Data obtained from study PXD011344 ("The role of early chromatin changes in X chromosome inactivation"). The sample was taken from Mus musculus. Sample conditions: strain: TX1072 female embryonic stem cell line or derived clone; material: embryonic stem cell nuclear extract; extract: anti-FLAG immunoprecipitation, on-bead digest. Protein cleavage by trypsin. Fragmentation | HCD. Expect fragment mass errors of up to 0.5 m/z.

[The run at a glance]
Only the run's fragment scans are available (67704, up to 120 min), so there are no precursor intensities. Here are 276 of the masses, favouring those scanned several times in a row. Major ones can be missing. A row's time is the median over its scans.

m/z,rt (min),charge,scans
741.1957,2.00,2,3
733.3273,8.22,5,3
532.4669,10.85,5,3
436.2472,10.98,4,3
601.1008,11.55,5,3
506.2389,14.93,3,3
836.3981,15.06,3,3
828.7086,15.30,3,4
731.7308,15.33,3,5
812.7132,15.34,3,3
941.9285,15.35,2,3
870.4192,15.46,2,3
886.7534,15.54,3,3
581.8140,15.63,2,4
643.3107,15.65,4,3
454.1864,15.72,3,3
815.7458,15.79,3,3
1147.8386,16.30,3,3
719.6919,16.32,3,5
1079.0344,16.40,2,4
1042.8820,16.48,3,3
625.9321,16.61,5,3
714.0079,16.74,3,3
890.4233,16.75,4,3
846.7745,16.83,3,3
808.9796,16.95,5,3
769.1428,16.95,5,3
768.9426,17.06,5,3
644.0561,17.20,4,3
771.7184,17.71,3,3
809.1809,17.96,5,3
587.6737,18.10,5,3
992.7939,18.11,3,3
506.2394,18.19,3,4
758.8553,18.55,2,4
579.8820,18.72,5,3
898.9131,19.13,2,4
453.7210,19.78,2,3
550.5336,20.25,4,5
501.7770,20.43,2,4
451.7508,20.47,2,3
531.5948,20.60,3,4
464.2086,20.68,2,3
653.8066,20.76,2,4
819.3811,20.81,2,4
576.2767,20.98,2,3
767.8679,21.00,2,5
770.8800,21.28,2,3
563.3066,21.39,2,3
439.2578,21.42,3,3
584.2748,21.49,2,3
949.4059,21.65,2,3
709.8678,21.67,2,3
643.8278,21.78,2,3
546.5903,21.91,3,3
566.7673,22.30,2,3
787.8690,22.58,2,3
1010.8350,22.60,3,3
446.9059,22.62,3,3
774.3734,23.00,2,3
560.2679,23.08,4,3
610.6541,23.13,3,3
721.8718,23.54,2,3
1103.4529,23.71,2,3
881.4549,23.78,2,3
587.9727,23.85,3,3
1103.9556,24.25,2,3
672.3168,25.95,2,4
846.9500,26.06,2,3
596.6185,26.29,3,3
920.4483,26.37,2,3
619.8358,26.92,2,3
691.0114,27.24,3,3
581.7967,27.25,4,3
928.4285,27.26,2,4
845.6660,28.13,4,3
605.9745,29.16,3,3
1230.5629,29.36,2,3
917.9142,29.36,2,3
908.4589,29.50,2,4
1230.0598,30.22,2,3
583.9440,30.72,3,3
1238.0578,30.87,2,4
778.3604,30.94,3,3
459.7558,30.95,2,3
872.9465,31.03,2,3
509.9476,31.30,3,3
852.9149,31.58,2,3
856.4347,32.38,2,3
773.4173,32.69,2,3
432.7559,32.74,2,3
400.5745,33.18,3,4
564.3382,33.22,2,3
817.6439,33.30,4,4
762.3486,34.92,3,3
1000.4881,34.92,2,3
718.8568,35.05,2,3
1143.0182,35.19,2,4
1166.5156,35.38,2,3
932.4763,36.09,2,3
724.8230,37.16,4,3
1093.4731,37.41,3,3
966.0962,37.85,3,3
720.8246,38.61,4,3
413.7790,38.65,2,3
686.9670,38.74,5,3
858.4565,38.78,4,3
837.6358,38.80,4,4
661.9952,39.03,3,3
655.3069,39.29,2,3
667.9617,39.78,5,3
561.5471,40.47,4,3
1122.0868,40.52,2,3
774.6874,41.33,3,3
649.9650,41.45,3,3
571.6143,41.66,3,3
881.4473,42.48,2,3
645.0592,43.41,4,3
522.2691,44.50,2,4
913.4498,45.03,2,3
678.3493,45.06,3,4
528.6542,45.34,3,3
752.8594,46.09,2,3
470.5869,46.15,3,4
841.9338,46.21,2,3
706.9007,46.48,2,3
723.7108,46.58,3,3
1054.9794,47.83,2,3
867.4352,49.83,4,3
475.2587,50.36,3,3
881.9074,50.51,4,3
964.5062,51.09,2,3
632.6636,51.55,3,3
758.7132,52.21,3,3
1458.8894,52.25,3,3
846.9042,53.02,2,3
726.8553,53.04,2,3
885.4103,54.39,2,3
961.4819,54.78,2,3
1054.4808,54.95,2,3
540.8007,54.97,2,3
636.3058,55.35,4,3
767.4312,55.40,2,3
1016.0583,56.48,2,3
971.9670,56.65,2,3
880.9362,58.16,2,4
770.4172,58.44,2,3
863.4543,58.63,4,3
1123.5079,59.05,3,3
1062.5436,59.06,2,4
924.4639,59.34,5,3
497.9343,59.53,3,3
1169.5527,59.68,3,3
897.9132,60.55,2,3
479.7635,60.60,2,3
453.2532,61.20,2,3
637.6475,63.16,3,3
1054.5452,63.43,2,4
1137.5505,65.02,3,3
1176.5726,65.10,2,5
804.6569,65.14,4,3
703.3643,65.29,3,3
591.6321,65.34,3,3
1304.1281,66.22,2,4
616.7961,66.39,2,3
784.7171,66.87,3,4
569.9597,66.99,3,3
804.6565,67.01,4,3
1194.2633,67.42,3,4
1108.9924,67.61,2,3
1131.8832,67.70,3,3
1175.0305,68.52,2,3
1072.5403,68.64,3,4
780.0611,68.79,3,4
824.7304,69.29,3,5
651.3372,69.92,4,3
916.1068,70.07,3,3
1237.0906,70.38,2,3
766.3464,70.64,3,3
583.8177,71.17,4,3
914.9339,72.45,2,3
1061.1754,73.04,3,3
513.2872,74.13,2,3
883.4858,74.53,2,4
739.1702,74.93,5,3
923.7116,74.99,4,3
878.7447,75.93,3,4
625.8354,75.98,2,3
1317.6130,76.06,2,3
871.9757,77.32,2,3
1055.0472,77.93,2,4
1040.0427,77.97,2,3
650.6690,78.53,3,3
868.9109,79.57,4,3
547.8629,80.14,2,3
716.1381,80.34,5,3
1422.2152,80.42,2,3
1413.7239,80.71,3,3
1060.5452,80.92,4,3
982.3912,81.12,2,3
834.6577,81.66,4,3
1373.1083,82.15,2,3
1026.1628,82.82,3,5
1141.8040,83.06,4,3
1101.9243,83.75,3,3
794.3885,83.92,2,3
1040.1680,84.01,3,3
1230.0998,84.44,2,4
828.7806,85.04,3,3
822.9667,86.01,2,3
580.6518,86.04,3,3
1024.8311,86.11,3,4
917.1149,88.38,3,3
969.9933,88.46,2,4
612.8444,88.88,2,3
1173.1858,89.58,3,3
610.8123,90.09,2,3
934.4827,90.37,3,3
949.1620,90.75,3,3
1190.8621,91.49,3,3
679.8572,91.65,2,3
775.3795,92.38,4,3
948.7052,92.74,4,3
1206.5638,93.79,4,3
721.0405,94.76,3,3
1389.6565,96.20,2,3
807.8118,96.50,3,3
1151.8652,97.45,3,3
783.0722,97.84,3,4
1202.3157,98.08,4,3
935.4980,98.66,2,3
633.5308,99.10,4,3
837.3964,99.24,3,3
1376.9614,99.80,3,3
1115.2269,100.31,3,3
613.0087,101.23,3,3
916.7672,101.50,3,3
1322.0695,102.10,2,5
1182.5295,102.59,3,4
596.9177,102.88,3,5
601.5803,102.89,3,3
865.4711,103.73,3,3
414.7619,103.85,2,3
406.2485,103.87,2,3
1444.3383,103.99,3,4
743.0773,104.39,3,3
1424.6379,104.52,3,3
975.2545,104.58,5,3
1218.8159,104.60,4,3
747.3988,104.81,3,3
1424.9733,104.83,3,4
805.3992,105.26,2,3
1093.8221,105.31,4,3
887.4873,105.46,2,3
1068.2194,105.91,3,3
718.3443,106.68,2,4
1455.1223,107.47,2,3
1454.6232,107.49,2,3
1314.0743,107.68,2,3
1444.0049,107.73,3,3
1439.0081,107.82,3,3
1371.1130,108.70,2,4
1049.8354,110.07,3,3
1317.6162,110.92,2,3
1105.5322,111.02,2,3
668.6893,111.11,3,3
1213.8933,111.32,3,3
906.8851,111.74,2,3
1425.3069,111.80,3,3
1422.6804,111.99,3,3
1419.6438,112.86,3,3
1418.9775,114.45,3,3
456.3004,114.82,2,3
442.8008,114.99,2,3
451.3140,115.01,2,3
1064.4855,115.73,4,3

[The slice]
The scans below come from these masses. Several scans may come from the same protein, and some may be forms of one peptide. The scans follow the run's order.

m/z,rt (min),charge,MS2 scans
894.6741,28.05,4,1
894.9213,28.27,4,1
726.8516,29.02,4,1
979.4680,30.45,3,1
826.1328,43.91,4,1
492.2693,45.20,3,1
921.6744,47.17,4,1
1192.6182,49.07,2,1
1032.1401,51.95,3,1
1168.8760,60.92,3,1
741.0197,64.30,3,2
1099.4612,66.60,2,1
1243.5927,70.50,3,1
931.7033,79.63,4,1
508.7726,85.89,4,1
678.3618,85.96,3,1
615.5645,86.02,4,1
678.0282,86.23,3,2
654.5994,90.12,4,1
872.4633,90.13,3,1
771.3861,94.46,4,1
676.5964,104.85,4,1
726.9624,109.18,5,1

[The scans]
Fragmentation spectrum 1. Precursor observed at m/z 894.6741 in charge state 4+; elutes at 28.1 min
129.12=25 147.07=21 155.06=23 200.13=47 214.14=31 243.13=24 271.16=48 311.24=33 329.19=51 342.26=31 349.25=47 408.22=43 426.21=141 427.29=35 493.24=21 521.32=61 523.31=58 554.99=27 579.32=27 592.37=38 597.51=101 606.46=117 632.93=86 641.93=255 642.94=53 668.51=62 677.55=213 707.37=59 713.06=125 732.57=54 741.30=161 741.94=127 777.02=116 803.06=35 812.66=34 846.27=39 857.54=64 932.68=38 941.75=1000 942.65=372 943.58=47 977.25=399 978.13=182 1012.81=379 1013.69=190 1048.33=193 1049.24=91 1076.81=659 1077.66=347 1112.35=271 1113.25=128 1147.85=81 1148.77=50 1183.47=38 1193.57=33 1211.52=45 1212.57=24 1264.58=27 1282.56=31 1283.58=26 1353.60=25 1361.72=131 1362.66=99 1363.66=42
Fragment matches:
y3 +AMK: 349.25
y5 +TE: 579.32
y12^2+: 597.51
y13^2+ +A: 632.93
y14 +P: 1361.72
y17^2+ +SQH: 857.54
y19^2+ +PA: 941.75
y20^2+ +A: 977.25
y21^2+ +A: 1012.81
y22^2+ +A: 1048.33
y23^2+ +G: 1076.81
y24^2+ +A: 1112.35
y24^3+: 741.94
b4: 329.19
b5 +P: 426.21
b6 +P: 523.31
b14: 1211.52
b14^2+: 606.46
b15 +A: 1282.56
b15^2+: 641.93
b16 +A: 1353.60
b16^2+: 677.55
b17^2+ +A: 713.06
b19^2+ +GA: 777.02
b20^2+ +A: 812.66
y1-H2O: 129.12
b3-H2O: 214.14
b5-H2O: 408.22
y25^2+ or b27-H2O^2+: 1147.85
b5 M+1: 427.29
b14 M+1: 1212.57
b15 M+1: 1283.58
y14 M+1: 1362.66
Putative peptide: SSGPPPPSGSSGSEAAAGAAAPASQHPATGTGAVQTEAMK, secure, 99%

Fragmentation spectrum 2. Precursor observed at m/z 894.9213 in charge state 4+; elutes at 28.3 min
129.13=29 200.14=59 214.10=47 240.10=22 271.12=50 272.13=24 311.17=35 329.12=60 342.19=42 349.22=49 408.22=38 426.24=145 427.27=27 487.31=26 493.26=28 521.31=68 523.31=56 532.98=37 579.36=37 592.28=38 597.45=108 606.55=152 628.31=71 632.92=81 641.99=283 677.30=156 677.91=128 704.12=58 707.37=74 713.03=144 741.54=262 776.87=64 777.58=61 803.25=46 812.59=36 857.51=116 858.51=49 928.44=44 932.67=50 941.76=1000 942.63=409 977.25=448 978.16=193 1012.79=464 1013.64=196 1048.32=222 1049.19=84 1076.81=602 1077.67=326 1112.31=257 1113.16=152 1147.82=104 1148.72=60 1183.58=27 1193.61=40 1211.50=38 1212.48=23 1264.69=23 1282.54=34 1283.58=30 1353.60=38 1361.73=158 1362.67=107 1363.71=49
Fragment matches:
y3 +AMK: 349.22
y5 +TE: 579.36
y12: 1193.61
y12^2+: 597.45
y13^2+ +A: 632.92
y14 +P: 1361.73
y17^2+ +SQH: 857.51
y19^2+ +PA: 941.76
y20^2+ +A: 977.25
y21^2+ +A: 1012.79
y22^2+ +A: 1048.32
y23^2+ +G: 1076.81
y24^2+ +A: 1112.31
b4: 329.12
b5 +P: 426.24
b6 +P: 523.31
b14: 1211.50
b14^2+: 606.55
b15 +A: 1282.54
b15^2+: 641.99
b16 +A: 1353.60
b16^2+: 677.30
b17^2+ +A: 713.03
b20^2+ +GAA: 812.59
y1-H2O: 129.13
b3-H2O: 214.10
b4-H2O: 311.17
b5-H2O: 408.22
y25^2+ or b27-H2O^2+: 1147.82
b5 M+1: 427.27
b14 M+1: 1212.48
b15 M+1: 1283.58
y14 M+1: 1362.67
Putative peptide: SSGPPPPSGSSGSEAAAGAAAPASQHPATGTGAVQTEAMK as its M+1 isotope, uncertain, 60%; SSGPPPPSGSSGSEAAAGAAAPASQ(deam)HPATGTGAVQTEAMK, outside chance, 20%; none of these, outside chance, 20%
A deamidated peptide is hard to tell from a heavier isotope of the unmodified one.

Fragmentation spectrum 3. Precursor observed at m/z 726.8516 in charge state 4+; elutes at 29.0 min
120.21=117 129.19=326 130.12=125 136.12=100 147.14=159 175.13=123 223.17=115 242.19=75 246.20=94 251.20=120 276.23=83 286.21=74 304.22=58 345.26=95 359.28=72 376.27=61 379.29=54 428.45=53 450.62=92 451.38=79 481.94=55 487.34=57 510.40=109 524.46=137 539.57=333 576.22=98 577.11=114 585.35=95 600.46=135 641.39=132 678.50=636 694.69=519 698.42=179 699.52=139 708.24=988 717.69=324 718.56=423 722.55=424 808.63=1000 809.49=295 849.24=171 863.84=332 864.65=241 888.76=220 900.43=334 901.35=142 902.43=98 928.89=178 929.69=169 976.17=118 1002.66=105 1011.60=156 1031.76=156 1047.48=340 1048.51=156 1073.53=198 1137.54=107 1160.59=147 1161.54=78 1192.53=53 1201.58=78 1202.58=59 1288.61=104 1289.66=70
Fragment matches:
y1 +K: 147.14
y2 +V: 246.20
y3 +I: 359.28
y4 +Q: 487.34
y14^2+: 808.63
y14^3+: 539.57
y16^2+ +LQ: 928.89
y17^2+ +F: 1002.66
b2 +ER: 286.21
b5 +PSD: 585.35
b8 +EEG: 900.43
b8^2+: 450.62
b9 +F: 1047.48
b9^2+: 524.46
b10 +L: 1160.59
b11 +Q: 1288.61
b22^3+: 849.24
y1-H2O: 129.19
immonium F: 120.21
immonium Y: 136.12
b8 M+1: 901.35
b9 M+1: 1048.51
b10 M+1: 1161.54
b11 M+1: 1289.66
Putative peptide: ERPSDEEGFLQPHGEKSSENYQIVK as its M+1 isotope, probable, 90%

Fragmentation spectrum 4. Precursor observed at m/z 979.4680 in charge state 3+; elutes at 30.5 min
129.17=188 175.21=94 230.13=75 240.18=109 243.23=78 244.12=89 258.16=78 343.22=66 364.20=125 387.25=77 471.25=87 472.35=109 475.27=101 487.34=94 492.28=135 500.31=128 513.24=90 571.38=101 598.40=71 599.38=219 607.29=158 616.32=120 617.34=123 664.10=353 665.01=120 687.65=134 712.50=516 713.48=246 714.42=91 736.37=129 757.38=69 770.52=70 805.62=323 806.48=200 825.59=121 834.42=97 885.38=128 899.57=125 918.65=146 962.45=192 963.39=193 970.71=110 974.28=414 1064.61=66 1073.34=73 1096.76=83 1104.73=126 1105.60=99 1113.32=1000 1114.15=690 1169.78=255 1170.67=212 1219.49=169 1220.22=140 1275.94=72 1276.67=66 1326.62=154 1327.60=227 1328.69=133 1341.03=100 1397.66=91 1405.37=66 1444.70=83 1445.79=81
Fragment matches:
y1 +R: 175.21
y5: 513.24
y8 +ENE: 885.38
y12: 1326.62
y13 +A: 1397.66
y15^2+ +PD: 805.62
y19^2+: 1064.61
y20^2+ +P: 1113.32
y21^2+ +I: 1169.78
y22^2+ +V: 1219.49
b2 +KE: 258.16
b3 +E: 387.25
b4 +I: 500.31
b5 +V: 599.38
b6 +I: 712.50
b13^2+: 770.52
b2-H2O: 240.18
a2: 230.13
a4: 472.35
a5: 571.38
y12^2+ or b11^2+: 664.10
b6 M+1: 713.48
Putative peptide: KEEIVIPFNKEPDAPENTENEGSGHR, secure, 99%

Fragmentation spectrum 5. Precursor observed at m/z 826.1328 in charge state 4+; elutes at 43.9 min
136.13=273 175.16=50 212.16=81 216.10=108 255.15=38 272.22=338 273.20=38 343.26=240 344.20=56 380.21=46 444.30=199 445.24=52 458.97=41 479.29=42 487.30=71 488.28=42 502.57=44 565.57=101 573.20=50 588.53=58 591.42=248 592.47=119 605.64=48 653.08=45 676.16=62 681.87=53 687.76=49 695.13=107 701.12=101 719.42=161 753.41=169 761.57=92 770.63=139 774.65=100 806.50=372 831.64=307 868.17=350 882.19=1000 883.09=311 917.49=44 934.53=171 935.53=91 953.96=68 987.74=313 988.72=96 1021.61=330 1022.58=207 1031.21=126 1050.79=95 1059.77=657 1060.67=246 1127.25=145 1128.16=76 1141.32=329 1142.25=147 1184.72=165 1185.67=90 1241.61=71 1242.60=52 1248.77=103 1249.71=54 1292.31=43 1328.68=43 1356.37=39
Fragment matches:
y1 +R: 175.16
y2 +P: 272.22
y3 +A: 343.26
y4 +T: 444.30
y5 +F: 591.42
y6 +Q: 719.42
y7 +S: 806.50
y8 +Q: 934.53
y9 +S: 1021.61
y11 +GY: 1241.61
y12 +S: 1328.68
y14^2+ +PN: 770.63
b7: 753.41
b9^2+ +GY: 487.30
b10^2+ +R: 565.57
b14^2+: 774.65
b16^2+ +NT: 882.19
b18^2+ +PN: 987.74
b19^2+ +S: 1031.21
b20^2+ +G: 1059.77
b21^2+ +Y: 1141.32
b23^2+ +SQ: 1248.77
b24^2+ +S: 1292.31
b25^2+ +Q: 1356.37
y2-NH3: 255.15
y8-NH3: 917.49
b20-H2O^2+: 1050.79
b15^2+ or y22^3+: 831.64
y10 or b22^2+: 1184.72
immonium Y: 136.13
y4 M+1: 445.24
y5 M+1: 592.47
y8 M+1: 935.53
y9 M+1: 1022.58
y11 M+1: 1242.60
Putative peptide: GFRGGYDGYRPSFSNTPNSGYSQSQFTAPR, secure, 99%

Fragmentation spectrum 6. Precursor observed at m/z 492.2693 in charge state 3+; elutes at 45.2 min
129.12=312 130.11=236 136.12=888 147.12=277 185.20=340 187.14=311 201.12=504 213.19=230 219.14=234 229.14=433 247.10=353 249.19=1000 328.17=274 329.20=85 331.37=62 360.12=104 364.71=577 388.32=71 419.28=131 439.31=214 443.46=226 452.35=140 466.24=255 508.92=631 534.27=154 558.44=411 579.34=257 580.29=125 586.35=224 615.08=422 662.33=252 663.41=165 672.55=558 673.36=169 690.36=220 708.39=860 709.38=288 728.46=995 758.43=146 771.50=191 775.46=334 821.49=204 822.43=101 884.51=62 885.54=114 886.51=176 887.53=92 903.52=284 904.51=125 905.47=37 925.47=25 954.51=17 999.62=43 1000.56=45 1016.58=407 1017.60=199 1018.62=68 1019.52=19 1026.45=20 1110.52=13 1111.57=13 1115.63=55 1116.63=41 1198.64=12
Fragment matches:
y1 +K: 147.12
y4 +NAS: 419.28
y5 +D: 534.27
y6 +K: 662.33
y7 +L: 775.46
y7^2+: 388.32
y8 +Q: 903.52
y8^2+: 452.35
y9 +L: 1016.58
y9^2+: 508.92
y10 +V: 1115.63
y10^2+: 558.44
y11^2+ +L: 615.08
y12^2+ +D: 672.55
b2 +MD: 247.10
b3 +L: 360.12
y1-H2O: 129.12
y7-NH3: 758.43
y8-H2O: 885.54
y8-NH3: 886.51
y8-H2O^2+: 443.46
y9-NH3: 999.62
b2-H2O: 229.14
a2: 219.14
y8-NH3 M+1: 887.53
y8 M+1: 904.51
y9 M+1: 1017.60
y10 M+1: 1116.63
Putative peptide: MDLVLQLKDNASK, secure, 99%

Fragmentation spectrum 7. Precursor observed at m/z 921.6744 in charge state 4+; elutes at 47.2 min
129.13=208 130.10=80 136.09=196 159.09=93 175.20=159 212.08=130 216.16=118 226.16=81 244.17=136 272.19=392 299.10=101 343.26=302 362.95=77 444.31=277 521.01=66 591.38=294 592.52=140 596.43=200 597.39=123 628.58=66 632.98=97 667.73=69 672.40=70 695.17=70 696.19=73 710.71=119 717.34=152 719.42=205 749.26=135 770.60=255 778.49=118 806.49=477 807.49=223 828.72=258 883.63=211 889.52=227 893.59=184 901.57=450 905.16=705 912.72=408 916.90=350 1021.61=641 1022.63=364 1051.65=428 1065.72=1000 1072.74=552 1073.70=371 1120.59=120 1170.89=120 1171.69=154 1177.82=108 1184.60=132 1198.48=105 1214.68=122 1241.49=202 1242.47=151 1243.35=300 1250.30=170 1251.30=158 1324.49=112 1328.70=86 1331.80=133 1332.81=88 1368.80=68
Fragment matches: no ion series assigned
Putative peptide: no peptide assigned

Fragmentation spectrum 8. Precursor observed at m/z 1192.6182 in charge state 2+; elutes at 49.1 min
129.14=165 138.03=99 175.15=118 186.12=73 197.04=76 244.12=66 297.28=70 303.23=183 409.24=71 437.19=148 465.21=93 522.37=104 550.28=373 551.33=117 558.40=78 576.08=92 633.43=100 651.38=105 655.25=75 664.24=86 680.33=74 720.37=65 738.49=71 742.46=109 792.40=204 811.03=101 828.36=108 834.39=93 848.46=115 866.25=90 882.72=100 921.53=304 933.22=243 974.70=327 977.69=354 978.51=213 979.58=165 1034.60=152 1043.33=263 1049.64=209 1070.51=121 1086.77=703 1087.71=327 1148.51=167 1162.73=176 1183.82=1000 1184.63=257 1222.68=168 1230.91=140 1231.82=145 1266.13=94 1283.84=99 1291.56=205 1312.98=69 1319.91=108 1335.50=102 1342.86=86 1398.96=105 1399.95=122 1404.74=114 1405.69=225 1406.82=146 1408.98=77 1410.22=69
Fragment matches:
y1 +R: 175.15
y2 +Q: 303.23
y5 +MTE: 664.24
y6 +Q: 792.40
y7 +E: 921.53
y8 +K: 1049.64
y9 +L: 1162.73
y10 +E: 1291.56
y11 +N: 1405.69
y16^2+: 974.70
y17^2+ +H: 1043.33
y18^2+ +S: 1086.77
b4: 437.19
b5 +L: 550.28
b6 +T: 651.38
b7 +S: 738.49
b11: 1222.68
b6-H2O: 633.43
b7-H2O: 720.37
b8-H2O: 848.46
a4: 409.24
a5: 522.37
precursor-H2O^2+: 1183.82
b5 M+1: 551.33
y11 M+1: 1406.82
Putative peptide: LVSHLTSQLNELKEQMTEQR, secure, 99%

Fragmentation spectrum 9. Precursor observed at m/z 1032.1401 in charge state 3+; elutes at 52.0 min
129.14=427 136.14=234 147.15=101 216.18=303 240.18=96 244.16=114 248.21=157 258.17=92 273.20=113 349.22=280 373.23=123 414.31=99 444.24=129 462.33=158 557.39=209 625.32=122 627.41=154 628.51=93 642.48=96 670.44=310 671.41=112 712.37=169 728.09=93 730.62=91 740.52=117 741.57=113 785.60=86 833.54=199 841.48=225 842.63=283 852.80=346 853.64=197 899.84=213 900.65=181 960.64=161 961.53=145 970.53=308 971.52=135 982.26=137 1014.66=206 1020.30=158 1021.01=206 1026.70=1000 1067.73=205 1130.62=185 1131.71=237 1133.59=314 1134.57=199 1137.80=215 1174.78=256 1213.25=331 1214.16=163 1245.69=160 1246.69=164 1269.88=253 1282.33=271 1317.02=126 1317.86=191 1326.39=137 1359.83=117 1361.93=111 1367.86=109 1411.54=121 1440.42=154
Fragment matches:
y1 +K: 147.15
y2 +T: 248.21
y3 +T: 349.22
y4 +L: 462.33
y5 +Y: 625.32
y6 +S: 712.37
y7 +E: 841.48
y8 +E: 970.53
y9 +Y: 1133.59
y11 +DY: 1411.54
y17^2+: 1067.73
y18^2+ +Q: 1131.71
y19^2+ +Y: 1213.25
y20^2+ +L: 1269.88
y21^2+ +L: 1326.39
y22^2+ +A: 1361.93
b2 +KE: 258.17
b3 +D: 373.23
b4 +A: 444.24
b5 +L: 557.39
b6 +L: 670.44
b7 +Y: 833.54
b12^2+: 728.09
b14^2+ +ND: 842.63
b15^2+ +D: 899.84
y1-H2O: 129.14
b2-H2O: 240.18
immonium Y: 136.14
b6 M+1: 671.41
y8 M+1: 971.52
y9 M+1: 1134.57
Putative peptide: KEDALLYQSKDYNDDYYEESYLTTK, secure, 99%

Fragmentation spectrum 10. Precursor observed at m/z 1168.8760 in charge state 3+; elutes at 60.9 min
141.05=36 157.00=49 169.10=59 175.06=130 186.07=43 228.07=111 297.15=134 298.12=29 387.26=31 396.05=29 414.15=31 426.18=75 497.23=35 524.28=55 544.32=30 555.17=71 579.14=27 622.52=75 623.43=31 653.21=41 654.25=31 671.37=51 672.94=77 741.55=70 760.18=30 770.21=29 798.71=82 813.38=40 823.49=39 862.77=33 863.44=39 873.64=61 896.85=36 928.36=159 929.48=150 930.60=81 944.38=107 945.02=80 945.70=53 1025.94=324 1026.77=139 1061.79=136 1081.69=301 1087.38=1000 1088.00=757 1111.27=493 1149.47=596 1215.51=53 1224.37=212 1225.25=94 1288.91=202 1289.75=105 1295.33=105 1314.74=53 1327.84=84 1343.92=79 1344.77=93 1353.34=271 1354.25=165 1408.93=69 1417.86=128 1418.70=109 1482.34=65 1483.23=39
Fragment matches:
y9^2+: 579.14
y10^2+ +S: 622.52
y11 +T: 1344.77
y11^2+: 672.94
y12^2+ +H: 741.55
y13^2+ +N: 798.71
y15^2+ +YE: 944.38
y16^2+ +Y: 1025.94
y17^2+ +A: 1061.79
y20^2+ +DPL: 1224.37
y21^2+ +E: 1288.91
y22^2+ +E: 1353.34
y23^2+ +E: 1417.86
y23^3+: 945.70
y24^2+ +E: 1482.34
y27^3+ +PAQ: 1087.38
b5: 414.15
b7 +QE: 671.37
b23^2+: 1295.33
y11-NH3: 1327.84
b3-H2O: 228.07
b6-H2O: 524.28
b7-H2O: 653.21
y1 or b2: 175.06
y28^3+ or b29^3+: 1111.27
Putative peptide: SSAPAQEEEEDPLAYYENHTSQIEIVRQDR, secure, 99%

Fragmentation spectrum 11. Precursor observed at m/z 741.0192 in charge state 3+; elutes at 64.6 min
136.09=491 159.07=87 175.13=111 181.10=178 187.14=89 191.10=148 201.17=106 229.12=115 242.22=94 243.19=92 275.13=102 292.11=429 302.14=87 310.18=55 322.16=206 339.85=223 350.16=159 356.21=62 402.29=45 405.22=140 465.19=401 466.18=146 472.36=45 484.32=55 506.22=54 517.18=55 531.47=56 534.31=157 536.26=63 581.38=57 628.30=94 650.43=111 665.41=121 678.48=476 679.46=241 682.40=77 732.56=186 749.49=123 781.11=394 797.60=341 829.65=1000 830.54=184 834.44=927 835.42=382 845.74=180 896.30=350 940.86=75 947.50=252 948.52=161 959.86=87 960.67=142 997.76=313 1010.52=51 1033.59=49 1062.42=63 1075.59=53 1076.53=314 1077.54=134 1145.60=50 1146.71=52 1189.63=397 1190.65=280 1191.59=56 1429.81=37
Fragment matches: no ion series assigned
Putative peptide: unidentified

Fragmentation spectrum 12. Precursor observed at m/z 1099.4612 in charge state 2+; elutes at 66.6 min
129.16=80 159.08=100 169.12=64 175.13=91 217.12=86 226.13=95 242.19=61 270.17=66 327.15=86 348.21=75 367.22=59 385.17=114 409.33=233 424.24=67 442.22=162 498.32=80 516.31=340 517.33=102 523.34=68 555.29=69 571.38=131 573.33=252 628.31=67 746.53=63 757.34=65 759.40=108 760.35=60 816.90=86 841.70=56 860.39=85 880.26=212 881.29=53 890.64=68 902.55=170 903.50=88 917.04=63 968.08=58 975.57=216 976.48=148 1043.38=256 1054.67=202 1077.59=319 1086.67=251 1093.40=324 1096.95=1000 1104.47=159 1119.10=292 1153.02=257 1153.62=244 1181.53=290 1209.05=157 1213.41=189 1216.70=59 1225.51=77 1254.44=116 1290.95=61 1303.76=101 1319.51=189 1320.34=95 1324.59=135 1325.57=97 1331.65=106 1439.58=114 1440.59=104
Fragment matches:
y3 +TDL: 348.21
y5 +PA: 516.31
y6 +G: 573.33
y7 +W: 759.40
b4: 442.22
b5 +E: 571.38
b8 +SSD: 860.39
b9 +D: 975.57
b10 +E: 1104.47
b12 +GY: 1324.59
b13 +D: 1439.58
b16^2+ +WGP: 890.64
y5-H2O: 498.32
y6-H2O: 555.29
b4-H2O: 424.24
immonium W: 159.08
y5 M+1: 517.33
y7 M+1: 760.35
b9 M+1: 976.48
b12 M+1: 1325.57
b13 M+1: 1440.59
Putative peptide: ARDVESSDDEGYDWGPATDL, secure, 99%

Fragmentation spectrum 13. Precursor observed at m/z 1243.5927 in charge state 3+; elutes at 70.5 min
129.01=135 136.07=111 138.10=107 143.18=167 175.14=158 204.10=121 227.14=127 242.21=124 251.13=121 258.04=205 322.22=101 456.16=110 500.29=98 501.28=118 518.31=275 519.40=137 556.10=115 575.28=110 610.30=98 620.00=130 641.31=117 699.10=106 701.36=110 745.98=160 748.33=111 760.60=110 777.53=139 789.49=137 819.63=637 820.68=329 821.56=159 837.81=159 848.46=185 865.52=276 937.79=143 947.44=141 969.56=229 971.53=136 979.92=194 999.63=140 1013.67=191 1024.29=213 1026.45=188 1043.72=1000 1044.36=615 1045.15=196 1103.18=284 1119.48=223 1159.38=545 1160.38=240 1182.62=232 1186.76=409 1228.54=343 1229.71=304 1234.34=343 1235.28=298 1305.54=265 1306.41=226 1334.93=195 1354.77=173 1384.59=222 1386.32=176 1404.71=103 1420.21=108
Fragment matches:
y1 +R: 175.14
y2 +F: 322.22
y8^2+: 518.31
b2 +QE: 258.04
b17^2+: 979.92
b18^2+ +E: 1044.36
Putative peptide: QEPIESEEEEAEATRETEPGQRPATEQELLFR, outside chance, 30%; none of these, favoured, 70%

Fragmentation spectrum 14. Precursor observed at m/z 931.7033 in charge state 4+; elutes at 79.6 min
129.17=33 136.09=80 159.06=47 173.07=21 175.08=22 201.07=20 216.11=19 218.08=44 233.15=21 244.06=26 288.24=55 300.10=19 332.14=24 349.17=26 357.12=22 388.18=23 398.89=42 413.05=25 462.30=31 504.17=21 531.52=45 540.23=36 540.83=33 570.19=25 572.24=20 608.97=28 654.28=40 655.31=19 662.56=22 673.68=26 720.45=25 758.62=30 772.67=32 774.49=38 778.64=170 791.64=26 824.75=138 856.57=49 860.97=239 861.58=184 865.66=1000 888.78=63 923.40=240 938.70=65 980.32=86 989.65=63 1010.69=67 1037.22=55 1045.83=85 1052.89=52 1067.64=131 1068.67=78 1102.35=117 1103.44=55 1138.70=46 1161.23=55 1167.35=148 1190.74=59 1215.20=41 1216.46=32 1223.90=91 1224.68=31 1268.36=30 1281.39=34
Fragment matches:
y3 +SSR: 349.17
y4 +I: 462.30
y12: 1138.70
y19^2+: 989.65
b14^2+: 824.75
y2-H2O: 244.06
y3-NH3: 332.14
b2-H2O: 201.07
y18-H2O^2+ or y18-NH3^2+: 923.40
y21^2+ or b19-H2O^2+: 1102.35
immonium Y: 136.09
Putative peptide: MSKFSPIQESRDLEPDYPTYLSSSTSSIGGISSR as its M+1 isotope, probable, 85%; none of these, outside chance, 15%

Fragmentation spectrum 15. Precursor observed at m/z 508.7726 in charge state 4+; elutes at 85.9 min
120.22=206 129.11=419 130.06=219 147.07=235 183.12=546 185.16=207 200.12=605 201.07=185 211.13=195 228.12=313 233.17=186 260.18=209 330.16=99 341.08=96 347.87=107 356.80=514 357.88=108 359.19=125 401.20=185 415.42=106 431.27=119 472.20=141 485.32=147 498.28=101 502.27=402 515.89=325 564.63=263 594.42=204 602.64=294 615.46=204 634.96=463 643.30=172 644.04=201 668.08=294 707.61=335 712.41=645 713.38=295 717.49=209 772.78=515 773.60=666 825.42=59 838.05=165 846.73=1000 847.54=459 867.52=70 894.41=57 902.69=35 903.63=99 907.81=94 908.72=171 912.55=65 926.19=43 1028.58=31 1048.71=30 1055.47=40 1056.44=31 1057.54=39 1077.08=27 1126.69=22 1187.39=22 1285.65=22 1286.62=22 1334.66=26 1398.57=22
Fragment matches:
y1 +K: 147.07
y2 +L: 260.18
y3 +V: 359.19
y7: 867.52
y10 +FRD: 1285.65
y11^2+ +Q: 707.61
y11^3+: 472.20
y13^2+ +FM: 846.73
y13^3+: 564.63
y14^3+ +L: 602.64
b2 +IN: 228.12
b3 +L: 341.08
b7: 894.41
y1-H2O: 129.11
y6-H2O: 712.41
b2-NH3: 211.13
a2: 200.12
y12^3+ or b12^3+: 515.89
y12^2+ or b12^2+: 772.78
immonium F: 120.22
y6-H2O M+1: 713.38
y10 M+1: 1286.62
Putative peptide: INLFMQFRDHLEEVLK, secure, 99%

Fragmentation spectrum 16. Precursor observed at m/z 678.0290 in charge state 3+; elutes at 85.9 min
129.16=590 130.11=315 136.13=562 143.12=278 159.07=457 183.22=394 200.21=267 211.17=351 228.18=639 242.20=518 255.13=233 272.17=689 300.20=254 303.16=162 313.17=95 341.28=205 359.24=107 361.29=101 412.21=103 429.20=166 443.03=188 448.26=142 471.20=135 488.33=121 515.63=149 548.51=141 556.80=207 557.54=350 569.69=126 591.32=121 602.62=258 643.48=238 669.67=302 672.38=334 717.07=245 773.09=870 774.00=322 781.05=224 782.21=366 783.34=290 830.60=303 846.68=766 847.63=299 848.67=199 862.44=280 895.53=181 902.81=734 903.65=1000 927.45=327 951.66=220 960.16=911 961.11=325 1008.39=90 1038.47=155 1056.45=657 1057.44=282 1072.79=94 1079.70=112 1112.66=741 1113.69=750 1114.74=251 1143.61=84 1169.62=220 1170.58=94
The same neutral mass as scan 15, at another charge and at about the same time. The peaks in common include that scan's b2, y3, y13^2+ and y14^3+.
Fragment matches:
y3 +VLK: 359.24
y9^2+: 569.69
y13^2+: 846.68
y14^2+ +L: 902.81
y14^3+: 602.62
y15^2+ +N: 960.16
b2 +IN: 228.18
y1-H2O: 129.16
y2-H2O: 242.20
a2: 200.21
a3: 313.17
a5: 591.32
b3 or y3-H2O: 341.28
b4-NH3 or y4-NH3: 471.20
y4 or b4: 488.33
y12^3+ or b12^3+: 515.63
y12^2+ or b12^2+: 773.09
precursor-H2O^3+: 672.38
Putative peptide: INLFMQFRDHLEEVLK, secure, 99%

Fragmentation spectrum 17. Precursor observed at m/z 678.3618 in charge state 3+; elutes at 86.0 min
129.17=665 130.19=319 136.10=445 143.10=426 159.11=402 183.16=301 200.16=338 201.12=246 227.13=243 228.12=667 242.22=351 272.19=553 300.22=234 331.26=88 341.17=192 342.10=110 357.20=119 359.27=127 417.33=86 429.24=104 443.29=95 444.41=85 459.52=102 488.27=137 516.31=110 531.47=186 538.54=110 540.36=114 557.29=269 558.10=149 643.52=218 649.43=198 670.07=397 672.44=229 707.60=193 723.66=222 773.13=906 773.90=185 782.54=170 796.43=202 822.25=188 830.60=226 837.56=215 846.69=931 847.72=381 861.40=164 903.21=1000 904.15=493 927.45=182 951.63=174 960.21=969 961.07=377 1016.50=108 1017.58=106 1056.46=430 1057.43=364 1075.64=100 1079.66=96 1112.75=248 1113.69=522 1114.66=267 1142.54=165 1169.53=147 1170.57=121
Fragment matches:
y3 +VLK: 359.27
y11^2+: 707.60
y13^2+ +FM: 846.69
y14^2+ +L: 903.21
y15^2+ +N: 960.21
b2 +IN: 228.12
b3 +L: 341.17
y1-H2O: 129.17
y2-H2O: 242.22
a2: 200.16
y4 or b4: 488.27
y12^2+ or b12^2+: 773.13
b13^2+ or y13-H2O^2+: 837.56
Putative peptide: INLFMQFRDHLEEVLK as its M+1 isotope, secure, 99%

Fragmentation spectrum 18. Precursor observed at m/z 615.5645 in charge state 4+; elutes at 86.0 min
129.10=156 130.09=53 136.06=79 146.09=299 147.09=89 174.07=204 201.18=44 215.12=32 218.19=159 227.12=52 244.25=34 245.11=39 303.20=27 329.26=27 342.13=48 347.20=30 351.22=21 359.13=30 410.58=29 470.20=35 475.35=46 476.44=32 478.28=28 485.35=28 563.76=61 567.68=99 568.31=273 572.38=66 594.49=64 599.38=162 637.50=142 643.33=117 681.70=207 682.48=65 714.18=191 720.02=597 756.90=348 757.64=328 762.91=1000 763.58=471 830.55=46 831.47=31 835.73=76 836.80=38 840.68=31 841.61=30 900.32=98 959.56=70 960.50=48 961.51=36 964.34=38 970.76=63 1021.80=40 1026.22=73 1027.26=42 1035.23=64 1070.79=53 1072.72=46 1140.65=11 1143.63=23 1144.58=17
Fragment matches:
y2 +AK: 218.19
y3 +E: 347.20
y4 +K: 475.35
y6^2+ +LL: 351.22
y7 +E: 830.55
y8 +E: 959.56
y9 +I: 1072.72
y10^2+ +A: 572.38
y14^2+: 835.73
y15^2+ +E: 900.32
y16^2+ +Q: 964.34
y17^2+ +D: 1021.80
y17^3+: 681.70
y18^3+ +D: 720.02
y19^3+ +E: 762.91
b1 +(ac)-M: 174.07
b2 +E: 303.20
y1-H2O: 129.10
y2-NH3: 201.18
y3-H2O: 329.26
y19-H2O^3+: 756.90
a1: 146.09
y16^3+ or b5-H2O: 643.33
y7 M+1: 831.47
y8 M+1: 960.50
Putative peptide: (ac)-MEDDQELERKAIEELLKEAK, secure, 99%

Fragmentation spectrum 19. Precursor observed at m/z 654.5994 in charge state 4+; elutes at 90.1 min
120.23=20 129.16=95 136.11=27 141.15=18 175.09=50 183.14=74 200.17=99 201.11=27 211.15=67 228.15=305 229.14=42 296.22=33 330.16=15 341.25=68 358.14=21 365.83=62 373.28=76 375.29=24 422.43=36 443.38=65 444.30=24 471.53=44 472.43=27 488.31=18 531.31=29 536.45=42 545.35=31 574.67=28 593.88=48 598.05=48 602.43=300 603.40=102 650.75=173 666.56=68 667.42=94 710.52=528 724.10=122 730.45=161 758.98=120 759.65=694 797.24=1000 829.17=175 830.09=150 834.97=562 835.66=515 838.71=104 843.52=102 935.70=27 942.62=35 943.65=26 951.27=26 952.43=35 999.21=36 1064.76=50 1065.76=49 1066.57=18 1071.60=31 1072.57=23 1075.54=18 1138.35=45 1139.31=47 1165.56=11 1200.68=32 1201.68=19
Against scan 16, the neutral mass is about 583.30 Da heavier. Shared peaks include that scan's b2. Moved by the same mass, divided by the ion's charge: scan 16's y3 to 942.62 (y9 here), y13^2+ to 1138.35 (y19^2+ here), y14^3+ to 797.24 (y20^3+ here).
Fragment matches:
y1 +R: 175.09
y3 +VV: 373.28
y5 +GD: 545.35
y6 +G: 602.43
y7 +K: 730.45
y7^2+: 365.83
y8 +L: 843.52
y8^2+: 422.43
y9 +V: 942.62
y10 +E: 1071.60
y10^2+: 536.45
y11 +E: 1200.68
y19^2+: 1138.35
y20^3+ +L: 797.24
y21^3+ +N: 834.97
b2 +IN: 228.15
b3 +L: 341.25
b9: 1165.56
b2-NH3: 211.15
a2: 200.17
y18^3+ or b18^3+: 710.52
immonium F: 120.23
y6 M+1: 603.40
y10 M+1: 1072.57
y11 M+1: 1201.68
Putative peptide: INLFMQFRDHLEEVLKGGDVVR, secure, 99%

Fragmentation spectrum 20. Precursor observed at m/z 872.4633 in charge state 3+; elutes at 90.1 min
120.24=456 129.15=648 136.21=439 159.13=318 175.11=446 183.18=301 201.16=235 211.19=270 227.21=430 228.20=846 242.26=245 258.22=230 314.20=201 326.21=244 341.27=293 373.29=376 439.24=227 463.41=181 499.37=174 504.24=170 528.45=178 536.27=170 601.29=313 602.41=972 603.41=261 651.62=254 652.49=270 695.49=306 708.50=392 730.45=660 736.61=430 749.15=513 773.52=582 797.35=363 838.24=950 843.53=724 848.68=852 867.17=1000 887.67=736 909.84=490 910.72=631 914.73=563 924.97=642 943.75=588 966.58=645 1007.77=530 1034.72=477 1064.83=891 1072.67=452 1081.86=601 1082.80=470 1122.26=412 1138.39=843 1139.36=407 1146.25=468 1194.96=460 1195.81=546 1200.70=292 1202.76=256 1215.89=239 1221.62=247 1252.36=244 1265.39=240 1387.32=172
Same neutral mass as scan 19, at another charge and at about the same time. Shared peaks include scan 19's y1, y3, y6, y7, y8, y10^2+, y11 and y19^2+.
Fragment matches:
y1 +R: 175.11
y3 +VV: 373.29
y6 +GGD: 602.41
y7 +K: 730.45
y8 +L: 843.53
y10^2+ +EV: 536.27
y11 +E: 1200.70
y19^2+: 1138.39
y20^2+ +L: 1194.96
b2 +IN: 228.20
b3 +L: 341.27
b11^2+: 708.50
b15^2+: 943.75
b16^2+ +K: 1007.77
b19^2+ +GGD: 1122.26
b21^2+ +VV: 1221.62
y5-NH3: 528.45
b2-NH3: 211.19
y11^2+ or b5-H2O: 601.29
y18^2+ or b18^2+: 1064.83
immonium F: 120.24
y6 M+1: 603.41
Putative peptide: INLFMQFRDHLEEVLKGGDVVR, secure, 99%

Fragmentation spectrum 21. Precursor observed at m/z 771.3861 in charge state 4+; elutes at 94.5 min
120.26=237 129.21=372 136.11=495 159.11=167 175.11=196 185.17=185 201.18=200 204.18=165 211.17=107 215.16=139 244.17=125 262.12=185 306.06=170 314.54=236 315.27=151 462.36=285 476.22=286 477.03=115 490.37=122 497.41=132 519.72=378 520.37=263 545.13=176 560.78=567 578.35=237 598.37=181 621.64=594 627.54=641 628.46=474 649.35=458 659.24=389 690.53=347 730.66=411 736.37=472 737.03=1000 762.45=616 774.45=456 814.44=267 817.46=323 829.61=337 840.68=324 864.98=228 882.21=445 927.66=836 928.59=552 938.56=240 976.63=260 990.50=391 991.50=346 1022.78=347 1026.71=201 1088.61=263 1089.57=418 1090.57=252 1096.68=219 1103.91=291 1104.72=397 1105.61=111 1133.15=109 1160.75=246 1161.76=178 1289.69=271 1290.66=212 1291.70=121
Fragment matches:
y2 +GK: 204.18
y6: 578.35
y7 +A: 649.35
y8 +L: 762.45
y10 +DL: 990.50
y11 +V: 1089.57
y13 +SL: 1289.69
y19^2+: 1022.78
b8: 814.44
b9^2+ +H: 476.22
b10^2+ +S: 519.72
b13^2+ +PLM: 690.53
b15^2+ +YH: 840.68
b15^3+: 560.78
b16^3+ +I: 598.37
b17^3+ +S: 627.54
b20^2+ +LVD: 1103.91
b21^2+ +L: 1160.75
b21^3+: 774.45
y1-H2O: 129.21
y3-H2O: 315.27
immonium Y: 136.11
y11 M+1: 1090.57
y13 M+1: 1290.66
Putative peptide: AARDGVEDHSPLMYHISLVDLLAACAEGK as its M+1 isotope, secure, 99%

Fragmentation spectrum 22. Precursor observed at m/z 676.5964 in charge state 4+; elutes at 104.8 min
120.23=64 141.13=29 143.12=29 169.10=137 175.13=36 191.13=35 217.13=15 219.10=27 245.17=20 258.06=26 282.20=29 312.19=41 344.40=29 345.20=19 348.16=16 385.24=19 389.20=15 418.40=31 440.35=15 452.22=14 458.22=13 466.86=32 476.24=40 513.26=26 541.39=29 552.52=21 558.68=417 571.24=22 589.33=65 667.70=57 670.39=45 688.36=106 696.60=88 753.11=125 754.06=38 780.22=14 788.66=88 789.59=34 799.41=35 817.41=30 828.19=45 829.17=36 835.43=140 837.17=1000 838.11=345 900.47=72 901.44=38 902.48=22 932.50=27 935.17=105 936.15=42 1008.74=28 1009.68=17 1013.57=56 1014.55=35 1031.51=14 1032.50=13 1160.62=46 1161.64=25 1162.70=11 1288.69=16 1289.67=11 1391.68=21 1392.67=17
Fragment matches:
y1 +R: 175.13
y2 +H: 312.19
y4 +TK: 541.39
y6 +EE: 799.41
y7 +T: 900.47
y9 +FL: 1160.62
y10 +Q: 1288.69
y11 +C: 1391.68
y11^2+: 696.60
y12^2+ +I: 753.11
y13^2+ +A: 788.66
y14^2+ +P: 837.17
y14^3+: 558.68
y16^2+ +PV: 935.17
b2 +SM: 219.10
b3 +E: 348.16
b4 +Q: 476.24
b5 +I: 589.33
b6 +V: 688.36
b7 +F: 835.43
b8 +P: 932.50
b9 +V: 1031.51
b5-H2O: 571.24
b7-H2O: 817.41
a2: 191.13
immonium F: 120.23
y7 M+1: 901.44
y9 M+1: 1161.64
y10 M+1: 1289.67
y11 M+1: 1392.67
Putative peptide: SMEQIVFPVPAICQFLTEETKHR, secure, 99%

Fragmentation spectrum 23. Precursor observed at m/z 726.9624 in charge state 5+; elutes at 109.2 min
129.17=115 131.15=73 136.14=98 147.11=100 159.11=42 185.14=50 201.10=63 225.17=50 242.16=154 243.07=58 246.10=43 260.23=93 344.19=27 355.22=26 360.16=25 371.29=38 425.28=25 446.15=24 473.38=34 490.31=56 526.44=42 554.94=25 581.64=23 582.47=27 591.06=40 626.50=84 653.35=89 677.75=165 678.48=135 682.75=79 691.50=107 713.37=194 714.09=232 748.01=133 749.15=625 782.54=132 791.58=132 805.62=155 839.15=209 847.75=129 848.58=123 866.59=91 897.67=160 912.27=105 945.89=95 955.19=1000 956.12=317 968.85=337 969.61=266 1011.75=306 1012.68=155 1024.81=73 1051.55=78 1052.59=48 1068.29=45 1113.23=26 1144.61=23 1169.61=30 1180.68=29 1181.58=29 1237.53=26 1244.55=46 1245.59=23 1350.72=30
Fragment matches:
y1 +K: 147.11
y2 +I: 260.23
y4 +TE: 490.31
y5 +Y: 653.35
y7 +NV: 866.59
y9 +GK: 1051.55
y9^2+: 526.44
y10 +E: 1180.68
y10^2+: 591.06
y11^2+ +A: 626.50
y12^2+ +C: 677.75
y14^2+ +AA: 749.15
y15^2+ +L: 805.62
y18^2+ +VDL: 968.85
b11: 1244.55
b12^2+ +H: 691.50
b13^2+ +I: 748.01
b14^2+ +S: 791.58
b15^2+ +L: 847.75
b16^2+ +V: 897.67
b17^2+ +D: 955.19
b18^2+ +L: 1011.75
b19^2+ +L: 1068.29
y1-H2O: 129.17
y2-H2O: 242.16
b14-H2O^2+: 782.54
b17-H2O^2+: 945.89
y13^2+ or y20^3+: 713.37
immonium Y: 136.14
y9 M+1: 1052.59
b11 M+1: 1245.59
Putative peptide: DGVEDHSPLMYHISLVDLLAACAEGKNVYTEIK, secure, 99%

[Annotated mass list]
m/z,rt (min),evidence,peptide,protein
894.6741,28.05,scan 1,SSGPPPPSGSSGSEAAAGAAAPASQHPATGTGAVQTEAMK,Caprin1
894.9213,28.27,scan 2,SSGPPPPSGSSGSEAAAGAAAPASQHPATGTGAVQTEAMK as its M+1 isotope (uncertain),Caprin1
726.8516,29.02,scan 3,ERPSDEEGFLQPHGEKSSENYQIVK as its M+1 isotope,Itpr3
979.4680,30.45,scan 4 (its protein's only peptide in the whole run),KEEIVIPFNKEPDAPENTENEGSGHR,Uncharacterized protein C9orf85 homolog (Q9CQ90) (rests on one peptide)
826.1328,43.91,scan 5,GFRGGYDGYRPSFSNTPNSGYSQSQFTAPR,Caprin1
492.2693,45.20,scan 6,MDLVLQLKDNASK,Itpr3
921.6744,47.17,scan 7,unassigned,-
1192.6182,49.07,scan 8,LVSHLTSQLNELKEQMTEQR,Itpr3
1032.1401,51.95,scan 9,KEDALLYQSKDYNDDYYEESYLTTK,Emd
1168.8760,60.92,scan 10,SSAPAQEEEEDPLAYYENHTSQIEIVRQDR,Itpr3
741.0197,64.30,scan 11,unassigned,-
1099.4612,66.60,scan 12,ARDVESSDDEGYDWGPATDL,Tjp3
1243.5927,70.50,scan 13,QEPIESEEEEAEATRETEPGQRPATEQELLFR (only a guess),-
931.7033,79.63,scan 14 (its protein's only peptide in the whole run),MSKFSPIQESRDLEPDYPTYLSSSTSSIGGISSR as its M+1 isotope,Pclo (rests on one peptide)
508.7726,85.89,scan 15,INLFMQFRDHLEEVLK,Itpr3
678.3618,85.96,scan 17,INLFMQFRDHLEEVLK as its M+1 isotope,Itpr3
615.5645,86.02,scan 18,(ac)-MEDDQELERKAIEELLKEAK,Polr1d
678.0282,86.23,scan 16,INLFMQFRDHLEEVLK,Itpr3
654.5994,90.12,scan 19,INLFMQFRDHLEEVLKGGDVVR,Itpr3
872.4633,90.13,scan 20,INLFMQFRDHLEEVLKGGDVVR,Itpr3
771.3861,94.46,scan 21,AARDGVEDHSPLMYHISLVDLLAACAEGK as its M+1 isotope,Itpr3
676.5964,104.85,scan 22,SMEQIVFPVPAICQFLTEETKHR,Itpr3
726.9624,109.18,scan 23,DGVEDHSPLMYHISLVDLLAACAEGKNVYTEIK,Itpr3

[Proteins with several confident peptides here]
- Scans 1, 2 and 5: 2 peptides of Caprin-1 (Caprin1, Q60865). These scans cover residues 14-53 and 629-658 of its 707 residues.
- Scans 3, 6, 8, 10, 15, 16, 17, 19, 20, 21, 22 and 23: 9 peptides of Inositol 1,4,5-trisphosphate-gated calcium channel ITPR3 (Itpr3, P70227). These scans cover residues 221-242, 1149-1173, 1351-1386, 1985-1997, 2101-2153 and 2634-2653 of its 2670 residues.